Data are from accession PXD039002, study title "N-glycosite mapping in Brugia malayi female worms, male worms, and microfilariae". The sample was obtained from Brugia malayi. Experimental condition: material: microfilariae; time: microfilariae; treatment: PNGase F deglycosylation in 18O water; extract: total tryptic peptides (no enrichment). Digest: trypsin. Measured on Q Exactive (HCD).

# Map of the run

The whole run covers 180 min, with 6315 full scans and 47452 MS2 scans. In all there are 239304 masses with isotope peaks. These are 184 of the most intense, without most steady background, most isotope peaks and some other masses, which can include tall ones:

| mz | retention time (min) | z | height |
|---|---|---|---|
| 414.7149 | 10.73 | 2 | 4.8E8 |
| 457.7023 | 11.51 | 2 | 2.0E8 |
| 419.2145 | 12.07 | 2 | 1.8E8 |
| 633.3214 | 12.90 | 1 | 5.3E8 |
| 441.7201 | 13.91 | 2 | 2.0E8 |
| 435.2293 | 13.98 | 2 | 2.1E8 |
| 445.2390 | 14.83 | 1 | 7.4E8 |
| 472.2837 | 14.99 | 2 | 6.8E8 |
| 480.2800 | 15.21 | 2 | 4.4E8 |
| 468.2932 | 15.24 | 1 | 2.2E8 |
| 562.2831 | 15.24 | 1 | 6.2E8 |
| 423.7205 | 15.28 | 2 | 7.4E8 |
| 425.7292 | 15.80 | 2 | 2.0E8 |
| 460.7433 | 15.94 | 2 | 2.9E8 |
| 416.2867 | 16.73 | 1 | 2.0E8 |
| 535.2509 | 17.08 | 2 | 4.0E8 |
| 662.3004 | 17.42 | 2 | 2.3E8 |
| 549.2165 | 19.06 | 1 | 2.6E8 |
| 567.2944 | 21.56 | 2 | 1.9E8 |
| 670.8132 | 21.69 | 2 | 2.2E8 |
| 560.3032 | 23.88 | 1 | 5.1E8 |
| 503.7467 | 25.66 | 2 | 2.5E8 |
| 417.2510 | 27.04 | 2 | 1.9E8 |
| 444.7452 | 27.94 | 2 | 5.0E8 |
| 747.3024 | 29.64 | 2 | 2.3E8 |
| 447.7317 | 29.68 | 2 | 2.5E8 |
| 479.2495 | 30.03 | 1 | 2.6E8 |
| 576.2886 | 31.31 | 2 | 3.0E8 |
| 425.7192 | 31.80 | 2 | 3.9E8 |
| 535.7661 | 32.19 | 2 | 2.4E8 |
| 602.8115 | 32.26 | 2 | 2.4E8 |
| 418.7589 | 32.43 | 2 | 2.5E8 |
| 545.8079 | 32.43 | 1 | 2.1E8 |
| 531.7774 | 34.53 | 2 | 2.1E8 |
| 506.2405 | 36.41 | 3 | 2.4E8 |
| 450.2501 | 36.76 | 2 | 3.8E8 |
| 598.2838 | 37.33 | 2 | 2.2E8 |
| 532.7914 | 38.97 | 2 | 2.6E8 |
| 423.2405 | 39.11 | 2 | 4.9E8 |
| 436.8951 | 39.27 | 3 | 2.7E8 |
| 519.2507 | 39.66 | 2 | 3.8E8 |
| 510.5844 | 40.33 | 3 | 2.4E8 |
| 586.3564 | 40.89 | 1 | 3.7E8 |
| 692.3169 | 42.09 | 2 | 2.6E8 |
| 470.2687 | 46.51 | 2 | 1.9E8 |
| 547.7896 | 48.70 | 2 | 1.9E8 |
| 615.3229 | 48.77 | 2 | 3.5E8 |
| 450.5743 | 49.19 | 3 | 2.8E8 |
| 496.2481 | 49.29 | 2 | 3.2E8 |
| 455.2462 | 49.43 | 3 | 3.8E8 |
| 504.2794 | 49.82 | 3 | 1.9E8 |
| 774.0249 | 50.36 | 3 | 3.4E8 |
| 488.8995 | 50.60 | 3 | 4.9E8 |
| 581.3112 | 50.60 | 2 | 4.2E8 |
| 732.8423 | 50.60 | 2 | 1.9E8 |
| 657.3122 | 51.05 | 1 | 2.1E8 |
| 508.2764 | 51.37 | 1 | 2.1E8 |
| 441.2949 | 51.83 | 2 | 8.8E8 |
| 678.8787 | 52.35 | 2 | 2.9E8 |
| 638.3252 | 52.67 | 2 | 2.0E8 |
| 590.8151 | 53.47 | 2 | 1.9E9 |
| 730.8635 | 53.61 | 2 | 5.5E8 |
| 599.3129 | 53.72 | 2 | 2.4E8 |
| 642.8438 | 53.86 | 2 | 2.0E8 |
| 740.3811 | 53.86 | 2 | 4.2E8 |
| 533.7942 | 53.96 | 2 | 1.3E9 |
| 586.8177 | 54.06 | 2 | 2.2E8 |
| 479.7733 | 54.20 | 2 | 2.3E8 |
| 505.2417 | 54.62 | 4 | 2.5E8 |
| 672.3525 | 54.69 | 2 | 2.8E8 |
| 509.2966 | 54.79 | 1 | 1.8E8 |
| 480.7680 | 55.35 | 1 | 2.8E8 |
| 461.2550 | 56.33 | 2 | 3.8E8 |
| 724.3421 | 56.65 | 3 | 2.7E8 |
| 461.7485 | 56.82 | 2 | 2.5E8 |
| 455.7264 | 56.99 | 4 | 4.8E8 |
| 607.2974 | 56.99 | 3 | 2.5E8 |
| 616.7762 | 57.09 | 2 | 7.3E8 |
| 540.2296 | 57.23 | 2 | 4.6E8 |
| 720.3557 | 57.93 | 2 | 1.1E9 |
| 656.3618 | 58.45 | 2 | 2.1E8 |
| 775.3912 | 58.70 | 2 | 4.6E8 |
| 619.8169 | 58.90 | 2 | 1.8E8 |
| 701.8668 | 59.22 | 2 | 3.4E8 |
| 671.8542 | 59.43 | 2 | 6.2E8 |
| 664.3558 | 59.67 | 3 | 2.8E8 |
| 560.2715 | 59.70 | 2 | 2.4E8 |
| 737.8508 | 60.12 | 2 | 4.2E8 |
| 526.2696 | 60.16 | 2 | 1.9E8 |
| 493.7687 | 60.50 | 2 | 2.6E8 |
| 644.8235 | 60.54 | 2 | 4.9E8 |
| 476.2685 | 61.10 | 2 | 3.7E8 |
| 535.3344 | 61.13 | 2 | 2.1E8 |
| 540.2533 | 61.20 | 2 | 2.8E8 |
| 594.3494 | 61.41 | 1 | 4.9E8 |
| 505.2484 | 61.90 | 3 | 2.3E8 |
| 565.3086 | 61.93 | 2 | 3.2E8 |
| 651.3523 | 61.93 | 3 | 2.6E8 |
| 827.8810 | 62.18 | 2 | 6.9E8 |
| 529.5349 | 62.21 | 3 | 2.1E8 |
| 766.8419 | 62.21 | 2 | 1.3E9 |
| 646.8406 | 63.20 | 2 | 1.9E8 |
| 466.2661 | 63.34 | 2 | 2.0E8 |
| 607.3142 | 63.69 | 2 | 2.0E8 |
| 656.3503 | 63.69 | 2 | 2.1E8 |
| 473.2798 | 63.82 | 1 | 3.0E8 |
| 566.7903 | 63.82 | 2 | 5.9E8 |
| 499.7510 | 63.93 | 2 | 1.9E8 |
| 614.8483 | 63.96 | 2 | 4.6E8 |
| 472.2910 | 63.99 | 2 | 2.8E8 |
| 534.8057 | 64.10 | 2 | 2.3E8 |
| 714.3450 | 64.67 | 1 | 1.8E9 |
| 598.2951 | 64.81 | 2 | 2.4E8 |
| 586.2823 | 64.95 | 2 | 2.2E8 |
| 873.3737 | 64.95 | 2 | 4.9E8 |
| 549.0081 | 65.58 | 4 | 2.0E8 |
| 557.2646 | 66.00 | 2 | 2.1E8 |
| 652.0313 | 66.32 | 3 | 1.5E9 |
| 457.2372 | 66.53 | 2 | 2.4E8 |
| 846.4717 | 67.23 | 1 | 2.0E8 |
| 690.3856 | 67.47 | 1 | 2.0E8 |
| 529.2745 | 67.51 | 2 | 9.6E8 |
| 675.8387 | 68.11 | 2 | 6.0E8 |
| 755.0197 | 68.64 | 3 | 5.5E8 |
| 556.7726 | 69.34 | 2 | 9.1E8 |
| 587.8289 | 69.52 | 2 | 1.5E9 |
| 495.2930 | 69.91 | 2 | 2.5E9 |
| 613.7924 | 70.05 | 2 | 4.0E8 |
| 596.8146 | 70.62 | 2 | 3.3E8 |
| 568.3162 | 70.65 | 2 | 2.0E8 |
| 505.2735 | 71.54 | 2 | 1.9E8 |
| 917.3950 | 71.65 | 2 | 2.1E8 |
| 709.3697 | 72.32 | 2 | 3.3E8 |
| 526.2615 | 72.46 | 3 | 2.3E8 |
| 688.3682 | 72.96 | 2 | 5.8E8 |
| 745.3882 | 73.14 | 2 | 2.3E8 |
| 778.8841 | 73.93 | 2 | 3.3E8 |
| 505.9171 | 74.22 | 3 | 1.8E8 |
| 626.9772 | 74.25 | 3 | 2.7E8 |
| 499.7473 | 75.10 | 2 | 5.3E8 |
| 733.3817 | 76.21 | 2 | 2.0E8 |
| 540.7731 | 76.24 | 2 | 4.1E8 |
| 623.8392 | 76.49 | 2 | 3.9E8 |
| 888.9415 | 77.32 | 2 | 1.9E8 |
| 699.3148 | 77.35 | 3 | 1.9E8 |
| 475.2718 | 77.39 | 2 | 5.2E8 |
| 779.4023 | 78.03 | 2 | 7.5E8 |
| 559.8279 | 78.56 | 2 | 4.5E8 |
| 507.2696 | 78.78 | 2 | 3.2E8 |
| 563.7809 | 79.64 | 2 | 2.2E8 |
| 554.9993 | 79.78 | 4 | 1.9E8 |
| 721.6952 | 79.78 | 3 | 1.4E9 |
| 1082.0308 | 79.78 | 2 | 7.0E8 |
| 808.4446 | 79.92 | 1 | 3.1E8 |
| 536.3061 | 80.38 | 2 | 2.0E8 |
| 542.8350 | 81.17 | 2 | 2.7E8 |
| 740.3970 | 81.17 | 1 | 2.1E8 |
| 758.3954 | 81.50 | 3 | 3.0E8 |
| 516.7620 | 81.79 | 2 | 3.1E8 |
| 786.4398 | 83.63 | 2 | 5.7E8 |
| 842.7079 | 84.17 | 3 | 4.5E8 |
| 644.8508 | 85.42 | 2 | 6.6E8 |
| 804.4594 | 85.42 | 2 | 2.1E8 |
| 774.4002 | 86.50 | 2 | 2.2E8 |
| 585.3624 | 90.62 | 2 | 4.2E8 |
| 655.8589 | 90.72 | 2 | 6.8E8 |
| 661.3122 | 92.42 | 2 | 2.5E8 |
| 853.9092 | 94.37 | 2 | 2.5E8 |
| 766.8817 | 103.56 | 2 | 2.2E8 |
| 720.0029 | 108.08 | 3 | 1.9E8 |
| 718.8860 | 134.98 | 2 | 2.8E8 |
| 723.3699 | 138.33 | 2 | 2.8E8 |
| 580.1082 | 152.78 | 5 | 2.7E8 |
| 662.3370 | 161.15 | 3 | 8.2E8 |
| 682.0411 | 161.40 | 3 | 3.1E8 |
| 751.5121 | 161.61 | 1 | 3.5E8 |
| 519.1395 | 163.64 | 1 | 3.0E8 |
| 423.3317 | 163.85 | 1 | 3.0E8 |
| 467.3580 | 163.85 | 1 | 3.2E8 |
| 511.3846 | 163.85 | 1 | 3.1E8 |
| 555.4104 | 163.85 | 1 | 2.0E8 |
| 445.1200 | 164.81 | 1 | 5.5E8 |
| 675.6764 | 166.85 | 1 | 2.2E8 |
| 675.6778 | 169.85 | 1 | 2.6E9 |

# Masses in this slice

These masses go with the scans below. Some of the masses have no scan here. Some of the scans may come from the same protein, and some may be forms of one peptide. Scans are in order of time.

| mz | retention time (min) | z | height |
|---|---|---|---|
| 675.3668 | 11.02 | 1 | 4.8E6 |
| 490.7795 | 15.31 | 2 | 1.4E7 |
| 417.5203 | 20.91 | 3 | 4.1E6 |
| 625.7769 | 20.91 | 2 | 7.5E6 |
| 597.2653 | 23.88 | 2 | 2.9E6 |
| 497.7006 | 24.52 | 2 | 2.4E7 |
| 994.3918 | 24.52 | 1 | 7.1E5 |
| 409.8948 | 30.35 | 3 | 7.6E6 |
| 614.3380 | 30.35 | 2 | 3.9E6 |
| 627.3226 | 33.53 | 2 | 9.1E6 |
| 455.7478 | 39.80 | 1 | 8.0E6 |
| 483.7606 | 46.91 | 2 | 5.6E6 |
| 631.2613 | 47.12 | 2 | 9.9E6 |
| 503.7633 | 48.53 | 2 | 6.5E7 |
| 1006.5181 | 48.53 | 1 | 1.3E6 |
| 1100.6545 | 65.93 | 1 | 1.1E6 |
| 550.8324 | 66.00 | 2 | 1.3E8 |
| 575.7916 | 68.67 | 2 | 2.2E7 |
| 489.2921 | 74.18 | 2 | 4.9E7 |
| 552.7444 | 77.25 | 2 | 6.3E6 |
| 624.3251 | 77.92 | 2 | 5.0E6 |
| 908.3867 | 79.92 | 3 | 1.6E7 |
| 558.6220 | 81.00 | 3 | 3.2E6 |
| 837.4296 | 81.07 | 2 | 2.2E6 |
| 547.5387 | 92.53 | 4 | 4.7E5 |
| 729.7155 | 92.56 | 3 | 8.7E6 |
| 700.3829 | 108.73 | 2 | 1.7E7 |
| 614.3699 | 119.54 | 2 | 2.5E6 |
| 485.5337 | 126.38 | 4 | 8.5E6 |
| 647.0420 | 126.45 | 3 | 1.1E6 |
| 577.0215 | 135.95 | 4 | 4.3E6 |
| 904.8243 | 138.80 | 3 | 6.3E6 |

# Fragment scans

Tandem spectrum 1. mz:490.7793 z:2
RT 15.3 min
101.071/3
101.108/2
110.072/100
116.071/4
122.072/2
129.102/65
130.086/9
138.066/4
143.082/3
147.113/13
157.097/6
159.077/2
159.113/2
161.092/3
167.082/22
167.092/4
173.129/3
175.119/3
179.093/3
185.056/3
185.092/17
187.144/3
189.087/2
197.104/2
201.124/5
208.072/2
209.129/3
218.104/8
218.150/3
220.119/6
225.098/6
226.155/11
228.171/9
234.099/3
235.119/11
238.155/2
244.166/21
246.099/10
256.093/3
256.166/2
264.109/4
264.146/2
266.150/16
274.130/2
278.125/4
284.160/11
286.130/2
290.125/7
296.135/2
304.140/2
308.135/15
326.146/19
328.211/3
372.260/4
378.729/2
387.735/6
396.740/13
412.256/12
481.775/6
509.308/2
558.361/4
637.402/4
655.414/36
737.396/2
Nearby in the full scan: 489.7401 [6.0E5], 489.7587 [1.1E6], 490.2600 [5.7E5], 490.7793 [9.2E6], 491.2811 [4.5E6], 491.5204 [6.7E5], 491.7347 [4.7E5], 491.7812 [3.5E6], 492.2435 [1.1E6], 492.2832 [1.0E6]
Marked peaks: 147.113 (y1 +K); 244.166 (y2 +P); 372.260 (y3 +K); 558.361 (y5 +SV); 655.414 (y6 +P); 328.211 (y6++); 396.740 (y7++ +H); 189.087 (b2 +TS); 326.146 (b3 +H); 737.396 (b7); 129.102 (y1-H2O); 130.086 (y1-NH3); 226.155 (y2-H2O); 637.402 (y6-H2O); 387.735 (y7-H2O++); 308.135 (b3-H2O); 161.092 (a2); 481.775 (precursor-H2O++); 157.097 (int. PS-CO); 167.082 (int. PS-H2O); 185.092 (int. PS); 197.104 (int. SH-CO); 225.098 (int. SH); 228.171 (int. VK); 235.119 (int. HP); 266.150 (int. PSV-H2O); 284.160 (int. PSV); 412.256 (int. PSVK); 509.308 (int. PSVKP); 101.108 (Imm-K); 110.072 (Imm-H)
Possible sequences:
* TSHPSVKPK	99%

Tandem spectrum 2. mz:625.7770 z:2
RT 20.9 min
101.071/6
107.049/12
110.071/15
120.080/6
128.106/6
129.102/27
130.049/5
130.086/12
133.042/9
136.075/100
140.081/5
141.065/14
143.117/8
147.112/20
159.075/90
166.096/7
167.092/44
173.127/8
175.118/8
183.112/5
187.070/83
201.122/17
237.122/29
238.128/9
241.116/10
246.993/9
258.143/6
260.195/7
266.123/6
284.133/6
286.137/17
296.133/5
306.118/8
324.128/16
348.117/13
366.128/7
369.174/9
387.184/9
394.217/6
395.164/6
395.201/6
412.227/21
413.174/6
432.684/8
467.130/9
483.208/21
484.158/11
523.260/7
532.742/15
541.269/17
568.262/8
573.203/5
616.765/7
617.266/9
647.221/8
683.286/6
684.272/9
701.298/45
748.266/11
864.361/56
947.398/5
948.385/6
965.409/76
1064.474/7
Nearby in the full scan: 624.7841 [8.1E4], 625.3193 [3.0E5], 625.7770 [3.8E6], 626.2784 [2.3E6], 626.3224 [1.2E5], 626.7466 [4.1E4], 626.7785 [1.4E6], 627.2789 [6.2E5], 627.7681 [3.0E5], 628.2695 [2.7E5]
Marked peaks: 147.112 (y1 +K); 412.227 (y3 +H(+57.02)A); 541.269 (y4 +E); 701.298 (y5 +C(+57.02)); 864.361 (y6 +Y); 432.684 (y6++); 965.409 (y7 +T); 483.208 (y7++); 1064.474 (y8 +V); 532.742 (y8++); 568.262 (y9++ +A); 187.070 (b2 +DA); 286.137 (b3 +V); 387.184 (b4 +T); 129.102 (y1-H2O); 130.086 (y1-NH3); 201.122 (y2-NH3); 394.217 (y3-H2O); 395.201 (y3-NH3); 523.260 (y4-H2O); 683.286 (y5-H2O); 684.272 (y5-NH3); 947.398 (y7-H2O); 948.385 (y7-NH3); 369.174 (b4-H2O); 159.075 (a2); 258.143 (a3); 616.765 (precursor-H2O++); 238.128 (int. H(+57.02)A-CO); 266.123 (int. H(+57.02)A); 296.133 (int. EH(+57.02)-CO); 306.118 (int. EH(+57.02)-H2O); 324.128 (int. EH(+57.02)); 395.164 (int. EH(+57.02)A); 484.158 (int. C(+57.02)EH(+57.02)); 647.221 (int. YC(+57.02)EH(+57.02)); 110.071 (Imm-H); 133.042 (Imm-C(cam)); 136.075 (Imm-Y); 617.266 (precursor-H2O++ isotope)
Possible sequences:
* DAVTYC(+57.02)EH(+57.02)AK	75%

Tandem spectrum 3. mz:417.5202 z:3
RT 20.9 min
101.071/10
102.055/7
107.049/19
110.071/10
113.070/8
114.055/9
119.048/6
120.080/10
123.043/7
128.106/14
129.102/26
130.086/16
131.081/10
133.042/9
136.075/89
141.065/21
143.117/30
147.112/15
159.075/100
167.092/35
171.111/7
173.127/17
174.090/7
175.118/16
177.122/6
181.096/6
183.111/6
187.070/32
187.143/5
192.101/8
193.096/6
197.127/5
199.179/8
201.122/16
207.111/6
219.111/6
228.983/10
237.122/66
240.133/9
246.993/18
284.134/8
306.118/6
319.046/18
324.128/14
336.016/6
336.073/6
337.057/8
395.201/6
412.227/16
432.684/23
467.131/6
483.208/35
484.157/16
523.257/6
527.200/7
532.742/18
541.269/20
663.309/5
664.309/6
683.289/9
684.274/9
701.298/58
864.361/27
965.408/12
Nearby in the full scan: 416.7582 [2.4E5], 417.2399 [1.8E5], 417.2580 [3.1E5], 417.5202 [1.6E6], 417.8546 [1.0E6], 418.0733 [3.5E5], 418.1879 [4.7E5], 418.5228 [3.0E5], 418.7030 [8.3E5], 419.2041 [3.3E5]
Marked peaks: 147.112 (y1 +K); 412.227 (y3 +H(+57.02)A); 541.269 (y4 +E); 701.298 (y5 +C(+57.02)); 864.361 (y6 +Y); 432.684 (y6++); 965.408 (y7 +T); 483.208 (y7++); 532.742 (y8++ +V); 187.070 (b2 +DA); 129.102 (y1-H2O); 130.086 (y1-NH3); 201.122 (y2-NH3); 395.201 (y3-NH3); 523.257 (y4-H2O); 683.289 (y5-H2O); 684.274 (y5-NH3); 159.075 (a2); 143.117 (int. AV-CO); 171.111 (int. AV); 306.118 (int. EH(+57.02)-H2O); 324.128 (int. EH(+57.02)); 484.157 (int. C(+57.02)EH(+57.02)); 102.055 (Imm-E); 110.071 (Imm-H); 133.042 (Imm-C(cam)); 136.075 (Imm-Y)
Possible sequences:
* DAVTYC(+57.02)EH(+57.02)AK	75%

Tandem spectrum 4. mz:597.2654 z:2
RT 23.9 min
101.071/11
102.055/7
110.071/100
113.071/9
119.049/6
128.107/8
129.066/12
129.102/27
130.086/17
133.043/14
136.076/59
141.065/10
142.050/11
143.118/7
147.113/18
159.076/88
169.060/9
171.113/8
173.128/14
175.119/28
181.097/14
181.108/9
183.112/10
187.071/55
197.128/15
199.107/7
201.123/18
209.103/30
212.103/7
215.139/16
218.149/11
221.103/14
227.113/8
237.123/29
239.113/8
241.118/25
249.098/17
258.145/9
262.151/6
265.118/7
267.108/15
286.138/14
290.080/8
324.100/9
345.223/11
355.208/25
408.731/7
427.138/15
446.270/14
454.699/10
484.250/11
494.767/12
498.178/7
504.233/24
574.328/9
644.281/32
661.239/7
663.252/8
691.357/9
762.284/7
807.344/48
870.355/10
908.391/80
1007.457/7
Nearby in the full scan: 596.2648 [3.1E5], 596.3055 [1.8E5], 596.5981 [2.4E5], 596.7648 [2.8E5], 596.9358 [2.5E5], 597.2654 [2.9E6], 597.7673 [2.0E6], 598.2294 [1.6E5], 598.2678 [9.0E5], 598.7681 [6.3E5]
Marked peaks: 147.113 (y1 +K); 218.149 (y2 +A); 355.208 (y3 +H); 484.250 (y4 +E); 644.281 (y5 +C(+57.02)); 807.344 (y6 +Y); 908.391 (y7 +T); 454.699 (y7++); 1007.457 (y8 +V); 504.233 (y8++); 187.071 (b2 +DA); 286.138 (b3 +V); 129.102 (y1-H2O); 130.086 (y1-NH3); 201.123 (y2-NH3); 169.060 (b2-H2O); 159.076 (a2); 258.145 (a3); 143.118 (int. AV-CO); 171.113 (int. AV); 181.108 (int. HA-CO); 209.103 (int. HA); 237.123 (int. TY-CO); 239.113 (int. EH-CO); 249.098 (int. EH-H2O); 265.118 (int. TY); 267.108 (int. EH); 290.080 (int. C(+57.02)E); 324.100 (int. YC(+57.02)); 427.138 (int. C(+57.02)EH); 498.178 (int. C(+57.02)EHA); 102.055 (Imm-E); 110.071 (Imm-H); 133.043 (Imm-C(cam)); 136.076 (Imm-Y)
Possible sequences:
* DAVTYC(+57.02)EHAK	99%

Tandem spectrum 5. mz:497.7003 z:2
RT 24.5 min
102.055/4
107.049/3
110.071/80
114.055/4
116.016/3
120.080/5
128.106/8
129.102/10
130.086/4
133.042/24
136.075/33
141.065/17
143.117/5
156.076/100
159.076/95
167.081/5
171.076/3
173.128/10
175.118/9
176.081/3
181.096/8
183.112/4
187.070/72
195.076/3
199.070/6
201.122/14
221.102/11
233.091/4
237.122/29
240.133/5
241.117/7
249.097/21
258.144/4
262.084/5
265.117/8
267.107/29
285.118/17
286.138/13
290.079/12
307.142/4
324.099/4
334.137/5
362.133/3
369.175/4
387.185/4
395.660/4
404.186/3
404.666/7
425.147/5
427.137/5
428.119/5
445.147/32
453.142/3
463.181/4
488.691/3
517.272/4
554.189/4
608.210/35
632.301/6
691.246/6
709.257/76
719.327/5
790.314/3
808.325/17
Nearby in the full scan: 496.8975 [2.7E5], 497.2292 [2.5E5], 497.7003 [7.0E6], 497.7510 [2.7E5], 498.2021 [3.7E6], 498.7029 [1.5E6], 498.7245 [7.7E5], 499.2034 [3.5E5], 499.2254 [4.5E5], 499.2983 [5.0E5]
Compared with scan 4, the neutral mass is about 199.13 Da lighter. Recurring here: scan 4's b2 and b3. Shifted by that mass: scan 4's y3 to 156.076 (y1 here), y4 to 285.118 (y2 here), y5 to 445.147 (y3 here), y6 to 608.210 (y4 here), y7 to 709.257 (y5 here).
Marked peaks: 156.076 (y1 +H); 285.118 (y2 +E); 445.147 (y3 +C(+57.02)); 608.210 (y4 +Y); 709.257 (y5 +T); 808.325 (y6 +V); 404.666 (y6++); 187.070 (b2 +DA); 286.138 (b3 +V); 387.185 (b4 +T); 267.107 (y2-H2O); 427.137 (y3-H2O); 691.246 (y5-H2O); 790.314 (y6-H2O); 395.660 (y6-H2O++); 369.175 (b4-H2O); 159.076 (a2); 258.144 (a3); 488.691 (precursor-H2O++); 173.128 (int. VT-CO); 183.112 (int. VT-H2O); 201.122 (int. VT); 237.122 (int. TY-CO); 262.084 (int. C(+57.02)E-CO); 265.117 (int. TY); 290.079 (int. C(+57.02)E); 324.099 (int. YC(+57.02)); 425.147 (int. TYC(+57.02)); 453.142 (int. YC(+57.02)E); 554.189 (int. TYC(+57.02)E); 102.055 (Imm-E); 110.071 (Imm-H); 133.042 (Imm-C(cam)); 136.075 (Imm-Y)
Possible sequences:
* DAVTYC(+57.02)EH	99%

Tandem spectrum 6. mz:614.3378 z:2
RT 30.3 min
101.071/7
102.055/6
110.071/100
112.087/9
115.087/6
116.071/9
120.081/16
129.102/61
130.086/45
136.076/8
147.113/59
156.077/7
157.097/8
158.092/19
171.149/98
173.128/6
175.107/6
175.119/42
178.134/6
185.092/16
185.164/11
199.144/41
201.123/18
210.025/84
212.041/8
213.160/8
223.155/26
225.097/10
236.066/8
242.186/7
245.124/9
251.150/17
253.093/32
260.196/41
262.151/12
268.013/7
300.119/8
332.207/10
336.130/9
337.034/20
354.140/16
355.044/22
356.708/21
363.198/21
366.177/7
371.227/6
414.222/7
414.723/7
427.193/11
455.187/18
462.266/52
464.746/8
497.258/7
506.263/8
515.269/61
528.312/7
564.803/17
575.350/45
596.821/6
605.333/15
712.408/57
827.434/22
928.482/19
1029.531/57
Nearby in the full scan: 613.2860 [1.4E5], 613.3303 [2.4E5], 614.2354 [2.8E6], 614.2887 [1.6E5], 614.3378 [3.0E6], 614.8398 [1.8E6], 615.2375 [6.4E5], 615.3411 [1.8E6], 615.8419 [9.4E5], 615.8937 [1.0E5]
Marked peaks: 175.119 (y1 +R); 262.151 (y2 +S); 363.198 (y3 +T); 462.266 (y4 +V); 575.350 (y5 +I); 712.408 (y6 +H); 356.708 (y6++); 827.434 (y7 +D); 414.222 (y7++); 928.482 (y8 +T); 464.746 (y8++); 1029.531 (y9 +T); 515.269 (y9++); 564.803 (y10++ +V); 199.144 (b2 +VV); 158.092 (y1-NH3); 245.124 (y2-NH3); 506.263 (y9-H2O++); 171.149 (a2); 605.333 (precursor-H2O++); 173.128 (int. VT-CO); 185.164 (int. IV-CO); 201.123 (int. VT); 213.160 (int. IV); 223.155 (int. HI-CO); 225.097 (int. DH-CO); 251.150 (int. HI); 253.093 (int. DH); 336.130 (int. TDH-H2O); 354.140 (int. TDH); 366.177 (int. DHI); 455.187 (int. TTDH); 110.071 (Imm-H); 112.087 (Imm-R-NH3); 414.723 (y7++ isotope)
Possible sequences:
* VVTTDHIVTSR	99%

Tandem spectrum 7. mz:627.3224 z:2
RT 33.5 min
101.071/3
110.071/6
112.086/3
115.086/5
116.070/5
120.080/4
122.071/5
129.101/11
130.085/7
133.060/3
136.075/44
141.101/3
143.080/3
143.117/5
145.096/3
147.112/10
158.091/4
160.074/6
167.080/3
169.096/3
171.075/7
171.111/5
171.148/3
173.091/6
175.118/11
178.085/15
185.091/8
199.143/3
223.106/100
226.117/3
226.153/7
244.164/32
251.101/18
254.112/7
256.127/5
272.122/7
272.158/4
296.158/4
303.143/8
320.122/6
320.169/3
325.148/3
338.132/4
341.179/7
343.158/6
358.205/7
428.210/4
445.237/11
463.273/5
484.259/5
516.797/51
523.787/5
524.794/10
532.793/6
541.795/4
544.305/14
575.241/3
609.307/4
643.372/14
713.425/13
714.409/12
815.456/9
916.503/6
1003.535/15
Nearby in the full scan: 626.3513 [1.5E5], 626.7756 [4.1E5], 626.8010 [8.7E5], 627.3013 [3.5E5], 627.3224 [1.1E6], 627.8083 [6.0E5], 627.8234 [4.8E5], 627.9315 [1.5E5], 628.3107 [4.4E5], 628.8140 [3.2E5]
Marked peaks: -
Possible sequences: no reliable match

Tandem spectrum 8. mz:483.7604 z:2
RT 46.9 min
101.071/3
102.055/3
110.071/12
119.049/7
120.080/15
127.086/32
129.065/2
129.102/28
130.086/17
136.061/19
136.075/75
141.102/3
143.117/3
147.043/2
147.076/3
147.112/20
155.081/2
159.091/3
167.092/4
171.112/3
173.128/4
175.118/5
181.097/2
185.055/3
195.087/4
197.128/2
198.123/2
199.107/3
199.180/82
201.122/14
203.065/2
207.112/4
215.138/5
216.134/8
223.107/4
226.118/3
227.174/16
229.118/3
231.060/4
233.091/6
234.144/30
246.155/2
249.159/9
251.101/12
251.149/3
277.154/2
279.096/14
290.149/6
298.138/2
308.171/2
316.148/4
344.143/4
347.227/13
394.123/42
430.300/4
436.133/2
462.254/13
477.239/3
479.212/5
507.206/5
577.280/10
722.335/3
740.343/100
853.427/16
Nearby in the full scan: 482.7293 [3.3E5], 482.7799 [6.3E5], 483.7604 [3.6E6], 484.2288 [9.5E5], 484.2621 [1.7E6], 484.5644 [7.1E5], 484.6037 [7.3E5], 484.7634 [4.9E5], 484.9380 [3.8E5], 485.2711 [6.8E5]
Marked peaks: -
Possible sequences: unidentified

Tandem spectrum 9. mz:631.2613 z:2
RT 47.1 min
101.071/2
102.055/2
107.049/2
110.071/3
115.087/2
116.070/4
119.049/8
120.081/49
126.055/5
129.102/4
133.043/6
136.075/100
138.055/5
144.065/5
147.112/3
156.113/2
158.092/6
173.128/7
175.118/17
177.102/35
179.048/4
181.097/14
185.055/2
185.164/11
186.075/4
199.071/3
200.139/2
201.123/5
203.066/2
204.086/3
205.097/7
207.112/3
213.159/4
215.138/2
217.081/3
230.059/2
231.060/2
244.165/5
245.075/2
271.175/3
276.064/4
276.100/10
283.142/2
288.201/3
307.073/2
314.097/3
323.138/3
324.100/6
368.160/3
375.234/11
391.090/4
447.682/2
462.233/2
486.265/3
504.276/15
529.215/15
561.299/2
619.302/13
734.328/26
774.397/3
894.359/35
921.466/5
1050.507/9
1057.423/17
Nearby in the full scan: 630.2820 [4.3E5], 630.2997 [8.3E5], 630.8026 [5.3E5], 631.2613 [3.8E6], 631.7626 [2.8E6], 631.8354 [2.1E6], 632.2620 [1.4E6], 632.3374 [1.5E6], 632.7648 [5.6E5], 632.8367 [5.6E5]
Marked peaks: 175.118 (y1 +R); 288.201 (y2 +I); 375.234 (y3 +S); 504.276 (y4 +E); 619.302 (y5 +D); 734.328 (y6 +D); 894.359 (y7 +C(+57.02)); 447.682 (y7++); 1057.423 (y8 +Y); 529.215 (y8++); 205.097 (b2 +GF); 368.160 (b3 +Y); 158.092 (y1-NH3); 271.175 (y2-NH3); 486.265 (y4-H2O); 177.102 (a2); 173.128 (int. SI-CO); 199.071 (int. ES-H2O); 201.123 (int. SI); 203.066 (int. DD-CO); 217.081 (int. ES); 231.060 (int. DD); 245.075 (int. DE); 276.064 (int. C(+57.02)D); 324.100 (int. YC(+57.02)); 391.090 (int. C(+57.02)DD); 102.055 (Imm-E); 120.081 (Imm-F); 133.043 (Imm-C(cam)); 136.075 (Imm-Y)
Possible sequences:
* GFYC(+57.02)DDESIR	99%

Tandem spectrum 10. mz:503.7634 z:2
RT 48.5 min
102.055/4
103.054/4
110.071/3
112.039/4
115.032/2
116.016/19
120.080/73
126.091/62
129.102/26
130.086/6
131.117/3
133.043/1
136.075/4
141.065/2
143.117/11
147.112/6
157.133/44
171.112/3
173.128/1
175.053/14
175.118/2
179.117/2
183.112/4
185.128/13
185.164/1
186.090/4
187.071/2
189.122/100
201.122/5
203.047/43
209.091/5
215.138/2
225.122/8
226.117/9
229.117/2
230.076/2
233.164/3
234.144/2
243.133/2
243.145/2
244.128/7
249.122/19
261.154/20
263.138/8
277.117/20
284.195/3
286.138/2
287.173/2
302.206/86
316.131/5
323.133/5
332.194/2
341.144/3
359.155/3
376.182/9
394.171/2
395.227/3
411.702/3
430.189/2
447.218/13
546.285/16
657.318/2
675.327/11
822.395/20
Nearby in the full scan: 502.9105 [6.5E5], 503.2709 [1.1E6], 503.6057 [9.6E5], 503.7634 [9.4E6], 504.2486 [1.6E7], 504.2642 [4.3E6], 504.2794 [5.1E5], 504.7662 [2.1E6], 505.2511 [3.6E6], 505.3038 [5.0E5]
Marked peaks: 147.112 (y1 +K); 261.154 (y2 +N); 376.182 (y3 +D); 447.218 (y4 +A); 546.285 (y5 +V); 675.327 (y6 +E); 822.395 (y7 +F); 411.702 (y7++); 185.128 (b2 +AL); 332.194 (b3 +F); 129.102 (y1-H2O); 130.086 (y1-NH3); 243.145 (y2-H2O); 244.128 (y2-NH3); 359.155 (y3-NH3); 430.189 (y4-NH3); 657.318 (y6-H2O); 157.133 (a2); 286.138 (int. VAD); 102.055 (Imm-E); 120.080 (Imm-F)
Possible sequences:
* ALFEVADNK	99%

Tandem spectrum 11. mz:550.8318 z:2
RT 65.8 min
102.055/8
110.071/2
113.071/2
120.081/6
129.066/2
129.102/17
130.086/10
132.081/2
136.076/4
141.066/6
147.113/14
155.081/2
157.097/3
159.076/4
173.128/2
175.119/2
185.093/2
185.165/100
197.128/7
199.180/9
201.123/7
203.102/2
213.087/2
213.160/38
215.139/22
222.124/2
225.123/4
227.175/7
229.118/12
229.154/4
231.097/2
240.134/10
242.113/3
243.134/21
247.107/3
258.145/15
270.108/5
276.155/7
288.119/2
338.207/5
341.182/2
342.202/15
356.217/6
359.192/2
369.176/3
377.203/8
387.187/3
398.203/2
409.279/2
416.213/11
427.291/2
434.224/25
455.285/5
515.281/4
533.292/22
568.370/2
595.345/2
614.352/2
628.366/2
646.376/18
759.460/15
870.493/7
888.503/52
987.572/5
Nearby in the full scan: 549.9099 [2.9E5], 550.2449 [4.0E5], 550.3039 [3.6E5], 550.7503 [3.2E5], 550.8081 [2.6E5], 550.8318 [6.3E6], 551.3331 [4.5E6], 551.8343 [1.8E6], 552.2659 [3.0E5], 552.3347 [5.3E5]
Marked peaks: 147.113 (y1 +K); 276.155 (y2 +E); 377.203 (y3 +T); 434.224 (y4 +G); 533.292 (y5 +V); 646.376 (y6 +L); 759.460 (y7 +L); 888.503 (y8 +E); 987.572 (y9 +V); 213.160 (b2 +LV); 342.202 (b3 +E); 455.285 (b4 +L); 568.370 (b5 +L); 129.102 (y1-H2O); 130.086 (y1-NH3); 258.145 (y2-H2O); 359.192 (y3-H2O); 416.213 (y4-H2O); 515.281 (y5-H2O); 628.366 (y6-H2O); 870.493 (y8-H2O); 185.165 (a2); 427.291 (a4); 141.066 (int. GT-H2O); 157.097 (int. VG); 159.076 (int. GT); 199.180 (int. LL-CO); 201.123 (int. VE-CO); 203.102 (int. TE-CO); 213.087 (int. TE-H2O); 215.139 (int. EL-CO); 225.123 (int. EL-H2O); 227.175 (int. LL); 229.118 (int. VE); 231.097 (int. TE); 243.134 (int. EL); 270.108 (int. GTE-H2O); 288.119 (int. GTE); 338.207 (int. ELL-H2O); 356.217 (int. ELL); 387.187 (int. VGTE); 102.055 (Imm-E)
Possible sequences:
* LVELLVGTEK	99%

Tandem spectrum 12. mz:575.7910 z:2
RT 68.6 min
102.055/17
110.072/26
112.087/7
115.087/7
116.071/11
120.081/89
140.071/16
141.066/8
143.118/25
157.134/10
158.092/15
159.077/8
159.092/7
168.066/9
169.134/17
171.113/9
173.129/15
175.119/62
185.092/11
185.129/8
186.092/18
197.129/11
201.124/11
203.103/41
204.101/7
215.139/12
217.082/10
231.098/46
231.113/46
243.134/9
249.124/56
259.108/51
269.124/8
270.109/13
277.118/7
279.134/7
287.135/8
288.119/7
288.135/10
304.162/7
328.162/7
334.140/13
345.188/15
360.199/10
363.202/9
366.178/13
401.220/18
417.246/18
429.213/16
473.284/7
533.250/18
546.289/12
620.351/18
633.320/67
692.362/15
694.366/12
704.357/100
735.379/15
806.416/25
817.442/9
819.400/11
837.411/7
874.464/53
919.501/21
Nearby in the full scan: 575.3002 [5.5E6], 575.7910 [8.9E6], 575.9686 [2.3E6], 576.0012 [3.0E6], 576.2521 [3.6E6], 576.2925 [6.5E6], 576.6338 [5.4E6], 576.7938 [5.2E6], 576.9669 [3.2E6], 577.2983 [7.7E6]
Marked peaks: 175.119 (y1 +R); 304.162 (y2 +E); 417.246 (y3 +L); 546.289 (y4 +E); 633.320 (y5 +S); 704.357 (y6 +A); 817.442 (y7 +L); 874.464 (y8 +G); 277.118 (b2 +EF); 334.140 (b3 +G); 158.092 (y1-NH3); 287.135 (y2-NH3); 259.108 (b2-H2O); 429.213 (b4-H2O); 102.055 (a1); 249.124 (a2); 141.066 (int. AS-H2O); 143.118 (int. GL-CO); 157.134 (int. LA-CO); 159.077 (int. AS); 171.113 (int. GL); 185.129 (int. LA); 215.139 (int. EL-CO); 217.082 (int. SE); 243.134 (int. EL); 270.109 (int. ASE-H2O); 288.119 (int. ASE); 112.087 (Imm-R-NH3); 120.081 (Imm-F)
Possible sequences:
* EFGLASELER	99%

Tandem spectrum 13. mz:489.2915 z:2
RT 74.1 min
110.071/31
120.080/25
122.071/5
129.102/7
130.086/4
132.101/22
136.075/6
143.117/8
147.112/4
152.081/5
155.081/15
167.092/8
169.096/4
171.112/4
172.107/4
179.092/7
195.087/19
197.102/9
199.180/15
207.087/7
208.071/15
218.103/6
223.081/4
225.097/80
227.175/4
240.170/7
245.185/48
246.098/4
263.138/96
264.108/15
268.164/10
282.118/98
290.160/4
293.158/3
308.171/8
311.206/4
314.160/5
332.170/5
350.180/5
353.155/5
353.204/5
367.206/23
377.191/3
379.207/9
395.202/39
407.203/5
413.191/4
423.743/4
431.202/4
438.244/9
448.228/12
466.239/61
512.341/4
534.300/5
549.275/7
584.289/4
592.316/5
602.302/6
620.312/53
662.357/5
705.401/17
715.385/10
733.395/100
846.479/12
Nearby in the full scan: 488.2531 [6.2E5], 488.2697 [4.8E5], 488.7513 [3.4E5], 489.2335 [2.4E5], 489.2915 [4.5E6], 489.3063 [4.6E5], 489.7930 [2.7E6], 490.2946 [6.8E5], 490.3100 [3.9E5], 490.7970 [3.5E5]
Marked peaks: 132.101 (y1 +L); 245.185 (y2 +L); 512.341 (y5 +PGI); 225.097 (b2 +SH); 282.118 (b3 +G); 395.202 (b4 +I); 466.239 (b5 +A); 620.312 (b7 +PG); 733.395 (b8 +I); 846.479 (b9 +L); 423.743 (b9++); 227.175 (y2-H2O); 207.087 (b2-H2O); 264.108 (b3-H2O); 377.191 (b4-H2O); 448.228 (b5-H2O); 602.302 (b7-H2O); 715.385 (b8-H2O); 197.102 (a2); 367.206 (a4); 438.244 (a5); 592.316 (a7); 705.401 (a8); 143.117 (int. GI-CO); 155.081 (int. PG); 167.092 (int. HG-CO); 169.096 (int. AP); 171.112 (int. GI); 195.087 (int. HG); 268.164 (int. PGI); 308.171 (int. HGI); 379.207 (int. HGIA); 110.071 (Imm-H)
Possible sequences:
* SHGIAPGILL	99%

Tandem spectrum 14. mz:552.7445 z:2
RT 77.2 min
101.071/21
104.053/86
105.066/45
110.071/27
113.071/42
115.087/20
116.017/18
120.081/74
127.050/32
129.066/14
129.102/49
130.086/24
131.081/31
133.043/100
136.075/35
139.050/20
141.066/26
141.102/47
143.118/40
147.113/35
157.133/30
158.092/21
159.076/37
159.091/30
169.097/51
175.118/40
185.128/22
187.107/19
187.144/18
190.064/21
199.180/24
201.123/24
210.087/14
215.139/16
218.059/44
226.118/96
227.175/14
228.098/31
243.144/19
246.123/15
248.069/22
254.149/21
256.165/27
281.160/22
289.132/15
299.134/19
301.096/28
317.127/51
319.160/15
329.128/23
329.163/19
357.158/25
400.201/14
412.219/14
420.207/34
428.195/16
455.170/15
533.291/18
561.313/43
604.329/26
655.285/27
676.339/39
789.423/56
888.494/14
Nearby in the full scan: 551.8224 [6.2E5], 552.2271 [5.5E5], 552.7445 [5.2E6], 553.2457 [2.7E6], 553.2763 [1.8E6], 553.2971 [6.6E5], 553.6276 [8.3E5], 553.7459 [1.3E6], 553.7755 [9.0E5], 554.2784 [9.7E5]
Marked peaks: -
Possible sequences: no confident match

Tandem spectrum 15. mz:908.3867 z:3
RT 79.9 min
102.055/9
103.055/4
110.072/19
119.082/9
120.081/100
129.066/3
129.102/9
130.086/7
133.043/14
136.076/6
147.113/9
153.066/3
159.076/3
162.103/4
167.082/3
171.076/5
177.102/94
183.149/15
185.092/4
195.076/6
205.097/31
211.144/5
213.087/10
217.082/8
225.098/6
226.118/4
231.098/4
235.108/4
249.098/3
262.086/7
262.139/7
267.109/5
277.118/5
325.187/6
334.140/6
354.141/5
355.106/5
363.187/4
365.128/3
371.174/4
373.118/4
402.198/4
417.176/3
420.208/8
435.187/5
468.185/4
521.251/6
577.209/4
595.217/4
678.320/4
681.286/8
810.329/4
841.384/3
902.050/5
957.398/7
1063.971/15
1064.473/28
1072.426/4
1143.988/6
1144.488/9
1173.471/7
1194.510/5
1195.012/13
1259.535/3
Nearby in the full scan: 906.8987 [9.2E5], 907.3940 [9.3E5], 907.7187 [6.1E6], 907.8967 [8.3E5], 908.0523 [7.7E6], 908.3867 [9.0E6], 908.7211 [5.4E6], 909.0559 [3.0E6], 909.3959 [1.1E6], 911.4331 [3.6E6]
Marked peaks: 147.113 (y1 +K); 262.139 (y2 +D); 363.187 (y3 +T); 420.208 (y4 +G); 521.251 (y5 +T); 681.286 (y6 +C(+57.02)); 810.329 (y7 +E); 957.398 (y8 +F); 1072.426 (y9 +D); 1173.471 (y10 +T); 1063.971 (y18++); 1143.988 (y19++ +C(+57.02)); 1194.510 (y20++ +T); 205.097 (b2 +GF); 334.140 (b3 +E); 435.187 (b4 +T); 595.217 (b5 +C(+57.02)); 129.102 (y1-H2O); 130.086 (y1-NH3); 402.198 (y4-H2O); 417.176 (b4-H2O); 577.209 (b5-H2O); 177.102 (a2); 902.050 (precursor-NH3+++); 159.076 (int. TG); 183.149 (int. PI-CO); 211.144 (int. PI); 213.087 (int. ET-H2O); 217.082 (int. TD); 225.098 (int. SH); 231.098 (int. ET); 249.098 (int. HE-H2O); 262.086 (int. TC(+57.02)); 267.109 (int. HE); 277.118 (int. FE); 325.187 (int. PIN); 354.141 (int. SHE); 371.174 (int. C(+57.02)PI); 468.185 (int. NSHE); 678.320 (int. PINSHE); 102.055 (Imm-E); 110.072 (Imm-H); 120.081 (Imm-F); 133.043 (Imm-C(cam)); 136.076 (Imm-Y); 1064.473 (y18++ isotope); 1144.488 (y19++ isotope); 1195.012 (y20++ isotope)
Possible sequences:
* GFETC(+57.02)PINSHEYITDFEC(+57.02)TGTDK via the M+2 peak	99%

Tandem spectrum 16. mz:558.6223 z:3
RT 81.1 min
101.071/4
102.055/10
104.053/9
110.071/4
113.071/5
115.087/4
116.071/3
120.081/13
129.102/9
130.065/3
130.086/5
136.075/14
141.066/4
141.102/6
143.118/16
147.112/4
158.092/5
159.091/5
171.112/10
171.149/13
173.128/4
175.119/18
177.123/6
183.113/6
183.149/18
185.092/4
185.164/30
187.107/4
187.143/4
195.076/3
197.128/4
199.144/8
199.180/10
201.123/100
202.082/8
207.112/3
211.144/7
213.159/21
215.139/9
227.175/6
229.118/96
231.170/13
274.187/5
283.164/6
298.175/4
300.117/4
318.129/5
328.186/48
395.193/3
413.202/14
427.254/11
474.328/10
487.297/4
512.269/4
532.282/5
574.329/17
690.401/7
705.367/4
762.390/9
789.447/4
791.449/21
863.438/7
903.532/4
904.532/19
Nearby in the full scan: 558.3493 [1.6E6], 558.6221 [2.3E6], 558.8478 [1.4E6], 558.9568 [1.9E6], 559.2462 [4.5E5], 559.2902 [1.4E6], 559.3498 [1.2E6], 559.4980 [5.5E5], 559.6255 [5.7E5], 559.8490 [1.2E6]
Marked peaks: 175.119 (y1 +R); 274.187 (y2 +V); 487.297 (y4 +NV); 574.329 (y5 +S); 705.367 (y6 +M); 762.390 (y7 +G); 863.438 (y8 +T); 171.112 (b2 +VA); 158.092 (y1-NH3); 143.118 (a2); 102.055 (Imm-E); 104.053 (Imm-M)
Possible sequences:
* VAPLSDVETGMSNVVR	90%

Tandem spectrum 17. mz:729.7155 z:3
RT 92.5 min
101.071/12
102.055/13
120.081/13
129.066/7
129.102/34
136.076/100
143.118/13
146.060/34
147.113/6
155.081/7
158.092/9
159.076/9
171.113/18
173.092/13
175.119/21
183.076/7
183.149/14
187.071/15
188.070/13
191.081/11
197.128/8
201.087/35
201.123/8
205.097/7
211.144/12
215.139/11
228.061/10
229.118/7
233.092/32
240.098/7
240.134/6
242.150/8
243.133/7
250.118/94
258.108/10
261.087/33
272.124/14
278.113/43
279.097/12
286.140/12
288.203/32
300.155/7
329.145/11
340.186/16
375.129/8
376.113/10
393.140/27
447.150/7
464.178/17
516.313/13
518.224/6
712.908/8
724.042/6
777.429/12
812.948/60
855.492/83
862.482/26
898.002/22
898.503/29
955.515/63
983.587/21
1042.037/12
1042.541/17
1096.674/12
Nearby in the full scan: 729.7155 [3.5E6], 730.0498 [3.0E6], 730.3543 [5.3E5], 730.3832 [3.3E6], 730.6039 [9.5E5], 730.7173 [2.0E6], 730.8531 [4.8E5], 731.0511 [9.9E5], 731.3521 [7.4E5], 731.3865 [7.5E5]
Marked peaks: 175.119 (y1 +R); 288.203 (y2 +L); 516.313 (y4 +VE); 855.492 (y7 +PLE); 983.587 (y8 +K); 1096.674 (y9 +L); 712.908 (y12++ +AEQ); 777.429 (y13++ +E); 812.948 (y14++ +A); 862.482 (y15++ +V); 898.002 (y16++ +A); 955.515 (y17++ +D); 278.113 (b2 +NY); 393.140 (b3 +D); 464.178 (b4 +A); 158.092 (y1-NH3); 261.087 (b2-NH3); 375.129 (b3-H2O); 376.113 (b3-NH3); 447.150 (b4-NH3); 250.118 (a2); 724.042 (precursor-NH3+++); 143.118 (int. AV-CO); 159.076 (int. DA-CO); 171.113 (int. AV); 173.092 (int. AE-CO); 183.076 (int. AE-H2O); 183.149 (int. PL-CO); 187.071 (int. DA); 201.087 (int. AE); 201.123 (int. EV-CO); 211.144 (int. PL); 215.139 (int. LE-CO); 229.118 (int. EV); 240.098 (int. EQ-H2O); 242.150 (int. QL); 243.133 (int. LE); 258.108 (int. EQ); 272.124 (int. AEA); 279.097 (int. YD); 286.140 (int. DAV); 300.155 (int. VAE); 329.145 (int. AEQ); 340.186 (int. PLE); 101.071 (Imm-Q); 102.055 (Imm-E); 136.076 (Imm-Y); 898.503 (y16++ isotope)
Possible sequences:
* NYDAVAEAEQLKPLEVELR	99%

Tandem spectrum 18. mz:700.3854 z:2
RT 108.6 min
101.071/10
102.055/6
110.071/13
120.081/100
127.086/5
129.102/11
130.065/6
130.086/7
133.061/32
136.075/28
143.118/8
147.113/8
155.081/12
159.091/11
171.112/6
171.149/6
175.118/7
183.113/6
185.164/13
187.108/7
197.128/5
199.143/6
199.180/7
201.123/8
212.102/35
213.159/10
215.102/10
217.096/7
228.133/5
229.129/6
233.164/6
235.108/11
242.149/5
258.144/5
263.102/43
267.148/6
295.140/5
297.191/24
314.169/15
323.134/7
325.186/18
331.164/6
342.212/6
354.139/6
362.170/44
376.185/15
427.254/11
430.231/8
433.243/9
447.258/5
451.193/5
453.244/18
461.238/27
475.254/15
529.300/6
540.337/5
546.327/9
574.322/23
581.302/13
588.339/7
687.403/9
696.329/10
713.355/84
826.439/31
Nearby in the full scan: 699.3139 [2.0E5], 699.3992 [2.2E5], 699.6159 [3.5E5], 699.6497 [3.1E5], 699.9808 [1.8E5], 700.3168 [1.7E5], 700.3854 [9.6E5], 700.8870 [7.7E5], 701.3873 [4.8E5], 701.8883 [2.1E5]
Marked peaks: 133.061 (y1 +N); 713.355 (y8); 826.439 (y9 +L); 263.102 (b2 +FD); 362.170 (b3 +V); 461.238 (b4 +V); 574.322 (b5 +I); 687.403 (b6 +L); 696.329 (y8-NH3); 235.108 (a2); 433.243 (a4); 546.327 (a5); 127.086 (int. PG-CO); 143.118 (int. GL-CO); 155.081 (int. PG); 171.112 (int. GL); 171.149 (int. VV-CO); 185.164 (int. VI-CO); 187.108 (int. DV-CO); 199.143 (int. VV); 212.102 (int. PGG); 213.159 (int. VI); 215.102 (int. DV); 228.133 (int. GGL); 242.149 (int. LQ); 314.169 (int. DVV); 325.186 (int. LPGG); 427.254 (int. DVVI); 453.244 (int. PGGLQ); 101.071 (Imm-Q); 120.081 (Imm-F)
Possible sequences:
* FDVVILPGGLQGAN	70%

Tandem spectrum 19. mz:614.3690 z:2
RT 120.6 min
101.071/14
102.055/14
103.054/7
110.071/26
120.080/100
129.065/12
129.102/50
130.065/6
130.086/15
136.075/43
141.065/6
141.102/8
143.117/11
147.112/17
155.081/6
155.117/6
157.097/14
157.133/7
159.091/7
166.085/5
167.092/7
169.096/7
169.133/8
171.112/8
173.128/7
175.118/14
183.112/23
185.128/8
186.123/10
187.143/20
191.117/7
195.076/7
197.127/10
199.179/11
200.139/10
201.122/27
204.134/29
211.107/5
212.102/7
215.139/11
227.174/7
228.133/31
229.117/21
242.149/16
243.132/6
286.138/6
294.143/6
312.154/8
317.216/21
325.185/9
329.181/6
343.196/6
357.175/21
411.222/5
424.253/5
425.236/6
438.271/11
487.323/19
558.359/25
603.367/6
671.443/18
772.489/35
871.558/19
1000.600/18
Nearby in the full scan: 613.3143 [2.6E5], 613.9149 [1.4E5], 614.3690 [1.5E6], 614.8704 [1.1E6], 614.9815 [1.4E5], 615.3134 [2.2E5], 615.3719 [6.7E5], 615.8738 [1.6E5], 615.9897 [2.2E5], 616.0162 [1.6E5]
Marked peaks: 147.112 (y1 +K); 204.134 (y2 +G); 317.216 (y3 +L); 487.323 (y5 +GL); 558.359 (y6 +A); 671.443 (y7 +I); 772.489 (y8 +T); 871.558 (y9 +V); 1000.600 (y10 +E); 129.065 (b2 +AG); 228.133 (b3 +V); 357.175 (b4 +E); 129.102 (y1-H2O); 130.086 (y1-NH3); 186.123 (y2-H2O); 101.071 (a2); 200.139 (a3); 329.181 (a4); 242.149 (int. IAG); 286.138 (int. GVE); 343.196 (int. TIAG); 102.055 (Imm-E)
Possible sequences:
* AGVEVTIAGLLGK	99%

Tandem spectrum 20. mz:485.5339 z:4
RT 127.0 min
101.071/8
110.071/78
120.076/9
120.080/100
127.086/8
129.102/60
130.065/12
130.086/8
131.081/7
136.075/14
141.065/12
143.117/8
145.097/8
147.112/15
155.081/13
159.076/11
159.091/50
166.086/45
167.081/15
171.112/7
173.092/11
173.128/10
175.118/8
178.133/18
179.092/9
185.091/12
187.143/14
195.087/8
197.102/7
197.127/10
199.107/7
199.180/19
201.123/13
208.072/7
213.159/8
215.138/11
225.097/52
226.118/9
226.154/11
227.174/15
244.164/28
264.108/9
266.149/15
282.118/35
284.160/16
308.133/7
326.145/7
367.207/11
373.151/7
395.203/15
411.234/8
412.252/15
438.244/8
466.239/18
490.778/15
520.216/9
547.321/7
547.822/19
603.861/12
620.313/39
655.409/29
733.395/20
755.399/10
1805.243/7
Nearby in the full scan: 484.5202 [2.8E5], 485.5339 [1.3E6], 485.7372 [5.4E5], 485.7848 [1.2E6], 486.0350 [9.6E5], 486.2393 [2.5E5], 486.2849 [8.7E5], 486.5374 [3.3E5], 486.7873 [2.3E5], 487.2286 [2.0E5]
Relative to scan 1, this peptide measures about 958.56 Da heavier. Shared peaks include scan 1's y1, y2 and y6.
Marked peaks: 147.112 (y1 +K); 244.164 (y2 +P); 655.409 (y6); 490.778 (y9++ +TSH); 547.321 (y10++ +L); 603.861 (y11++ +L); 225.097 (b2 +SH); 282.118 (b3 +G); 395.203 (b4 +I); 466.239 (b5 +A); 620.313 (b7 +PG); 733.395 (b8 +I); 129.102 (y1-H2O); 130.086 (y1-NH3); 226.154 (y2-H2O); 264.108 (b3-H2O); 197.102 (a2); 367.207 (a4); 438.244 (a5); 226.118 (int. APG); 266.149 (int. PSV-H2O); 284.160 (int. PSV); 308.133 (int. TSH-H2O); 326.145 (int. TSH); 412.252 (int. PSVK); 110.071 (Imm-H)
Possible sequences:
* SHGIAPGILLTSHPSVKPK	99%

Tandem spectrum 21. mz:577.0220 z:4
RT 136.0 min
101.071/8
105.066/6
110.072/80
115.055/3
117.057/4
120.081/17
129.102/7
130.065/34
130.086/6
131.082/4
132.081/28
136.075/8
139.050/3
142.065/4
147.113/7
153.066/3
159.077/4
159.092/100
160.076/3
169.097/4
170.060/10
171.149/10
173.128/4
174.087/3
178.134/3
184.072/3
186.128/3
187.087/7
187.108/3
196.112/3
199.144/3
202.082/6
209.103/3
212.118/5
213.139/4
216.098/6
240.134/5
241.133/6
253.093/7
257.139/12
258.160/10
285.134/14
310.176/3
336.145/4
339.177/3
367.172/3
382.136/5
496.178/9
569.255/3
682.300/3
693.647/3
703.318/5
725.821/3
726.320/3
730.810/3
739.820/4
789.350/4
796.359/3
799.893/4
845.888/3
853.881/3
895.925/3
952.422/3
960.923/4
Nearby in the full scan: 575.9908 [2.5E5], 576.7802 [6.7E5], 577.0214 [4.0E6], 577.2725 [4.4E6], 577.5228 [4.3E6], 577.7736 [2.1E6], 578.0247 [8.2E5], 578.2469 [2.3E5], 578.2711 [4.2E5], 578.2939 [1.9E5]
Marked peaks: -
Possible sequences: not identified

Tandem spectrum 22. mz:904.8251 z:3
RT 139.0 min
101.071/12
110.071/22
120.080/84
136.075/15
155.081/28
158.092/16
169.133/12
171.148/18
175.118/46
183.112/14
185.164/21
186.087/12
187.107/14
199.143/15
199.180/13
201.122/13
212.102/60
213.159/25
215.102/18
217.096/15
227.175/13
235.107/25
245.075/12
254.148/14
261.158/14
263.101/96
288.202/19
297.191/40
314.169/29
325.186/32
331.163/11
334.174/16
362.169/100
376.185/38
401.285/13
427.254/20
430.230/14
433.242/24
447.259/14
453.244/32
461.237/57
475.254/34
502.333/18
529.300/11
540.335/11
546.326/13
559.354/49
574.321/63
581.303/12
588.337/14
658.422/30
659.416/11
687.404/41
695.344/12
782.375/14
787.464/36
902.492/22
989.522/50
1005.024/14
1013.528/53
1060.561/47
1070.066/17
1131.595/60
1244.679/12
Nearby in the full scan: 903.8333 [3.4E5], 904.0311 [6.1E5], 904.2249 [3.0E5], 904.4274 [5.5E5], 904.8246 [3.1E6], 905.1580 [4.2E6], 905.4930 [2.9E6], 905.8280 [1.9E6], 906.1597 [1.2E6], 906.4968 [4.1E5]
Marked peaks: 175.118 (y1 +R); 288.202 (y2 +L); 401.285 (y3 +I); 502.333 (y4 +T); 559.354 (y5 +G); 658.422 (y6 +V); 787.464 (y7 +E); 902.492 (y8 +D); 989.522 (y9 +S); 1060.561 (y10 +A); 1131.595 (y11 +A); 1244.679 (y12 +L); 1013.528 (y21++); 1070.066 (y22++ +L); 263.101 (b2 +FD); 362.169 (b3 +V); 461.237 (b4 +V); 574.321 (b5 +I); 687.404 (b6 +L); 158.092 (y1-NH3); 235.107 (a2); 334.174 (a3); 433.242 (a4); 546.326 (a5); 155.081 (int. PG); 171.148 (int. VV-CO); 183.112 (int. SL-H2O); 185.164 (int. VI-CO); 186.087 (int. QG); 187.107 (int. DV-CO); 199.143 (int. VV); 199.180 (int. IL-CO); 201.122 (int. SL); 212.102 (int. PGG); 213.159 (int. VI); 215.102 (int. DV); 227.175 (int. IL); 245.075 (int. DE); 314.169 (int. DVV); 325.186 (int. LPGG); 427.254 (int. DVVI); 453.244 (int. PGGLQ); 101.071 (Imm-Q); 120.080 (Imm-F)
Possible sequences:
* FDVVILPGGLQGANSLAASDEVGTILR	99%

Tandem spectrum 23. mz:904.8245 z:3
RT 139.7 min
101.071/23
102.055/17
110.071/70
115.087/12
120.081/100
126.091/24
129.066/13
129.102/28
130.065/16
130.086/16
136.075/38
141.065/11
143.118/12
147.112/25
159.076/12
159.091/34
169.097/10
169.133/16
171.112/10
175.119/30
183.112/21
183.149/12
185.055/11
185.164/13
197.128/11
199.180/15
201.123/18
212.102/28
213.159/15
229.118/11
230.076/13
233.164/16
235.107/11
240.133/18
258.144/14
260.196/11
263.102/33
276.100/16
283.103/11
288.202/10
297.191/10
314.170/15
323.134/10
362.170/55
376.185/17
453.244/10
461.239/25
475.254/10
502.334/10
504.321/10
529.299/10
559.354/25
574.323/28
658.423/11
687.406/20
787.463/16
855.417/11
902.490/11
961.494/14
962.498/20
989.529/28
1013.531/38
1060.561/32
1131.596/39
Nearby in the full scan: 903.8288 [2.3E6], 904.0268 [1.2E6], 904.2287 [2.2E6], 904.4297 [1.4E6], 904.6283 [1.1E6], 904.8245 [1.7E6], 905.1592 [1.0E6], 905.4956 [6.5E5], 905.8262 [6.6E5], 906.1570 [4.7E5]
The same precursor as scan 22. Shared peaks include that scan's y5, y6, y7, y8, y9, y10, y11 and y21++.
Marked peaks: 175.119 (y1 +R); 288.202 (y2 +L); 502.334 (y4 +TI); 559.354 (y5 +G); 658.423 (y6 +V); 787.463 (y7 +E); 902.490 (y8 +D); 989.529 (y9 +S); 1060.561 (y10 +A); 1131.596 (y11 +A); 1013.531 (y21++); 263.102 (b2 +FD); 362.170 (b3 +V); 461.239 (b4 +V); 574.323 (b5 +I); 687.406 (b6 +L); 235.107 (a2); 129.066 (int. GA); 141.065 (int. AS-H2O); 143.118 (int. GL-CO); 159.076 (int. AS); 171.112 (int. GL); 183.112 (int. SL-H2O); 185.164 (int. VI-CO); 201.123 (int. SL); 212.102 (int. PGG); 213.159 (int. VI); 229.118 (int. EV); 240.133 (int. VGT-H2O); 258.144 (int. VGT); 314.170 (int. DVV); 453.244 (int. PGGLQ); 101.071 (Imm-Q); 102.055 (Imm-E); 120.081 (Imm-F)
Possible sequences:
* FDVVILPGGLQGANSLAASDEVGTILR	99%

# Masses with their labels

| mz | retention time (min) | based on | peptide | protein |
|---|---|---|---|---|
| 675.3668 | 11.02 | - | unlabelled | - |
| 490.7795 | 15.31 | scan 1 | TSHPSVKPK | D-lactate dehydratase (A0A0H5S602) |
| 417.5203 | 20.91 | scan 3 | DAVTYC(+57.02)EH(+57.02)AK (uncertain) | Histone H4 (A0A1P6C053), if the peptide is right |
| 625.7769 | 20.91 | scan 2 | DAVTYC(+57.02)EH(+57.02)AK (uncertain) | Histone H4 (A0A1P6C053), if the peptide is right |
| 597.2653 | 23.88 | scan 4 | DAVTYC(+57.02)EHAK | Histone H4 (A0A1P6C053) |
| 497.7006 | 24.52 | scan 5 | DAVTYC(+57.02)EH | Histone H4 (A0A1P6C053) |
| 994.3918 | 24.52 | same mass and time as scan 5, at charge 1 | DAVTYC(+57.02)EH | Histone H4 (A0A1P6C053) |
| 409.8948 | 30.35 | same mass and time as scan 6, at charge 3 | VVTTDHIVTSR | D-lactate dehydratase (A0A0H5S602) |
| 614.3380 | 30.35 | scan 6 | VVTTDHIVTSR | D-lactate dehydratase (A0A0H5S602) |
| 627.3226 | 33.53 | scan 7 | unlabelled | - |
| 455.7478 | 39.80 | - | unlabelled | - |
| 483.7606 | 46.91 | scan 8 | unlabelled | - |
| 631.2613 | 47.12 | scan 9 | GFYC(+57.02)DDESIR | Bma-plpp-1.1 |
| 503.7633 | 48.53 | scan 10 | ALFEVADNK | D-lactate dehydratase (A0A0H5S602) |
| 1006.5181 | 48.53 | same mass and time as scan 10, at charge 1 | ALFEVADNK | D-lactate dehydratase (A0A0H5S602) |
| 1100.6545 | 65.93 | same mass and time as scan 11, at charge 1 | LVELLVGTEK | D-lactate dehydratase (A0A0H5S602) |
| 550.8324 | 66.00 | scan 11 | LVELLVGTEK | D-lactate dehydratase (A0A0H5S602) |
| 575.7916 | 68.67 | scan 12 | EFGLASELER | Bma-plpp-1.1 |
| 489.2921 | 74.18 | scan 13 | SHGIAPGILL | D-lactate dehydratase (A0A0H5S602) |
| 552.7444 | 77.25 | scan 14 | unlabelled | - |
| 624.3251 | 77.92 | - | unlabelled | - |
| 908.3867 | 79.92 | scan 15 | GFETC(+57.02)PINSHEYITDFEC(+57.02)TGTDK via the M+2 peak | Bma-plpp-1.1 |
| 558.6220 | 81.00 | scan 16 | VAPLSDVETGMSNVVR | Bma-plpp-1.1 |
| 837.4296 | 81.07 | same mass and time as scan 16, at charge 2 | VAPLSDVETGMSNVVR | Bma-plpp-1.1 |
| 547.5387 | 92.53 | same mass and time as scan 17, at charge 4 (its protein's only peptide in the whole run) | NYDAVAEAEQLKPLEVELR | bma-tmed-10 (rests on one peptide) |
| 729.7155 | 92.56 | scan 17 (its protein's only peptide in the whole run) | NYDAVAEAEQLKPLEVELR | bma-tmed-10 (rests on one peptide) |
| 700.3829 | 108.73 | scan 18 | FDVVILPGGLQGAN (uncertain) | D-lactate dehydratase (A0A0H5S602), if the peptide is right |
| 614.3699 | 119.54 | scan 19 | AGVEVTIAGLLGK | D-lactate dehydratase (A0A0H5S602) |
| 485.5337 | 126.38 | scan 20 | SHGIAPGILLTSHPSVKPK | D-lactate dehydratase (A0A0H5S602) |
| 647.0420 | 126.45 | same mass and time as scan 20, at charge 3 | SHGIAPGILLTSHPSVKPK | D-lactate dehydratase (A0A0H5S602) |
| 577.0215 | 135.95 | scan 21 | unlabelled | - |
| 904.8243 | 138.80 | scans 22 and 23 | FDVVILPGGLQGANSLAASDEVGTILR | D-lactate dehydratase (A0A0H5S602) |

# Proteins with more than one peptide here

- Scans 1, 6, 10, 11, 13, 19, 20, 22 and 23: 8 peptides of D-lactate dehydratase (Bm1804, A0A0H5S602). These scans cover residues 63-75, 91-126, 147-165, 178-188 and 200-209 of its 221 residues. Scan 18 may belong here too.
- Scans 4 and 5: 2 peptides of Histone H4 (Bm4113, A0A1P6C053). These scans cover residues 69-78 of its 138 residues. Scans 2 and 3 may belong here too.
- Scans 9, 12, 15 and 16: 4 peptides of AcidPPc domain-containing protein (Bma-plpp-1.1, A0A4E9FDJ2). These scans cover residues 36-45, 146-168 and 278-303 of its 400 residues.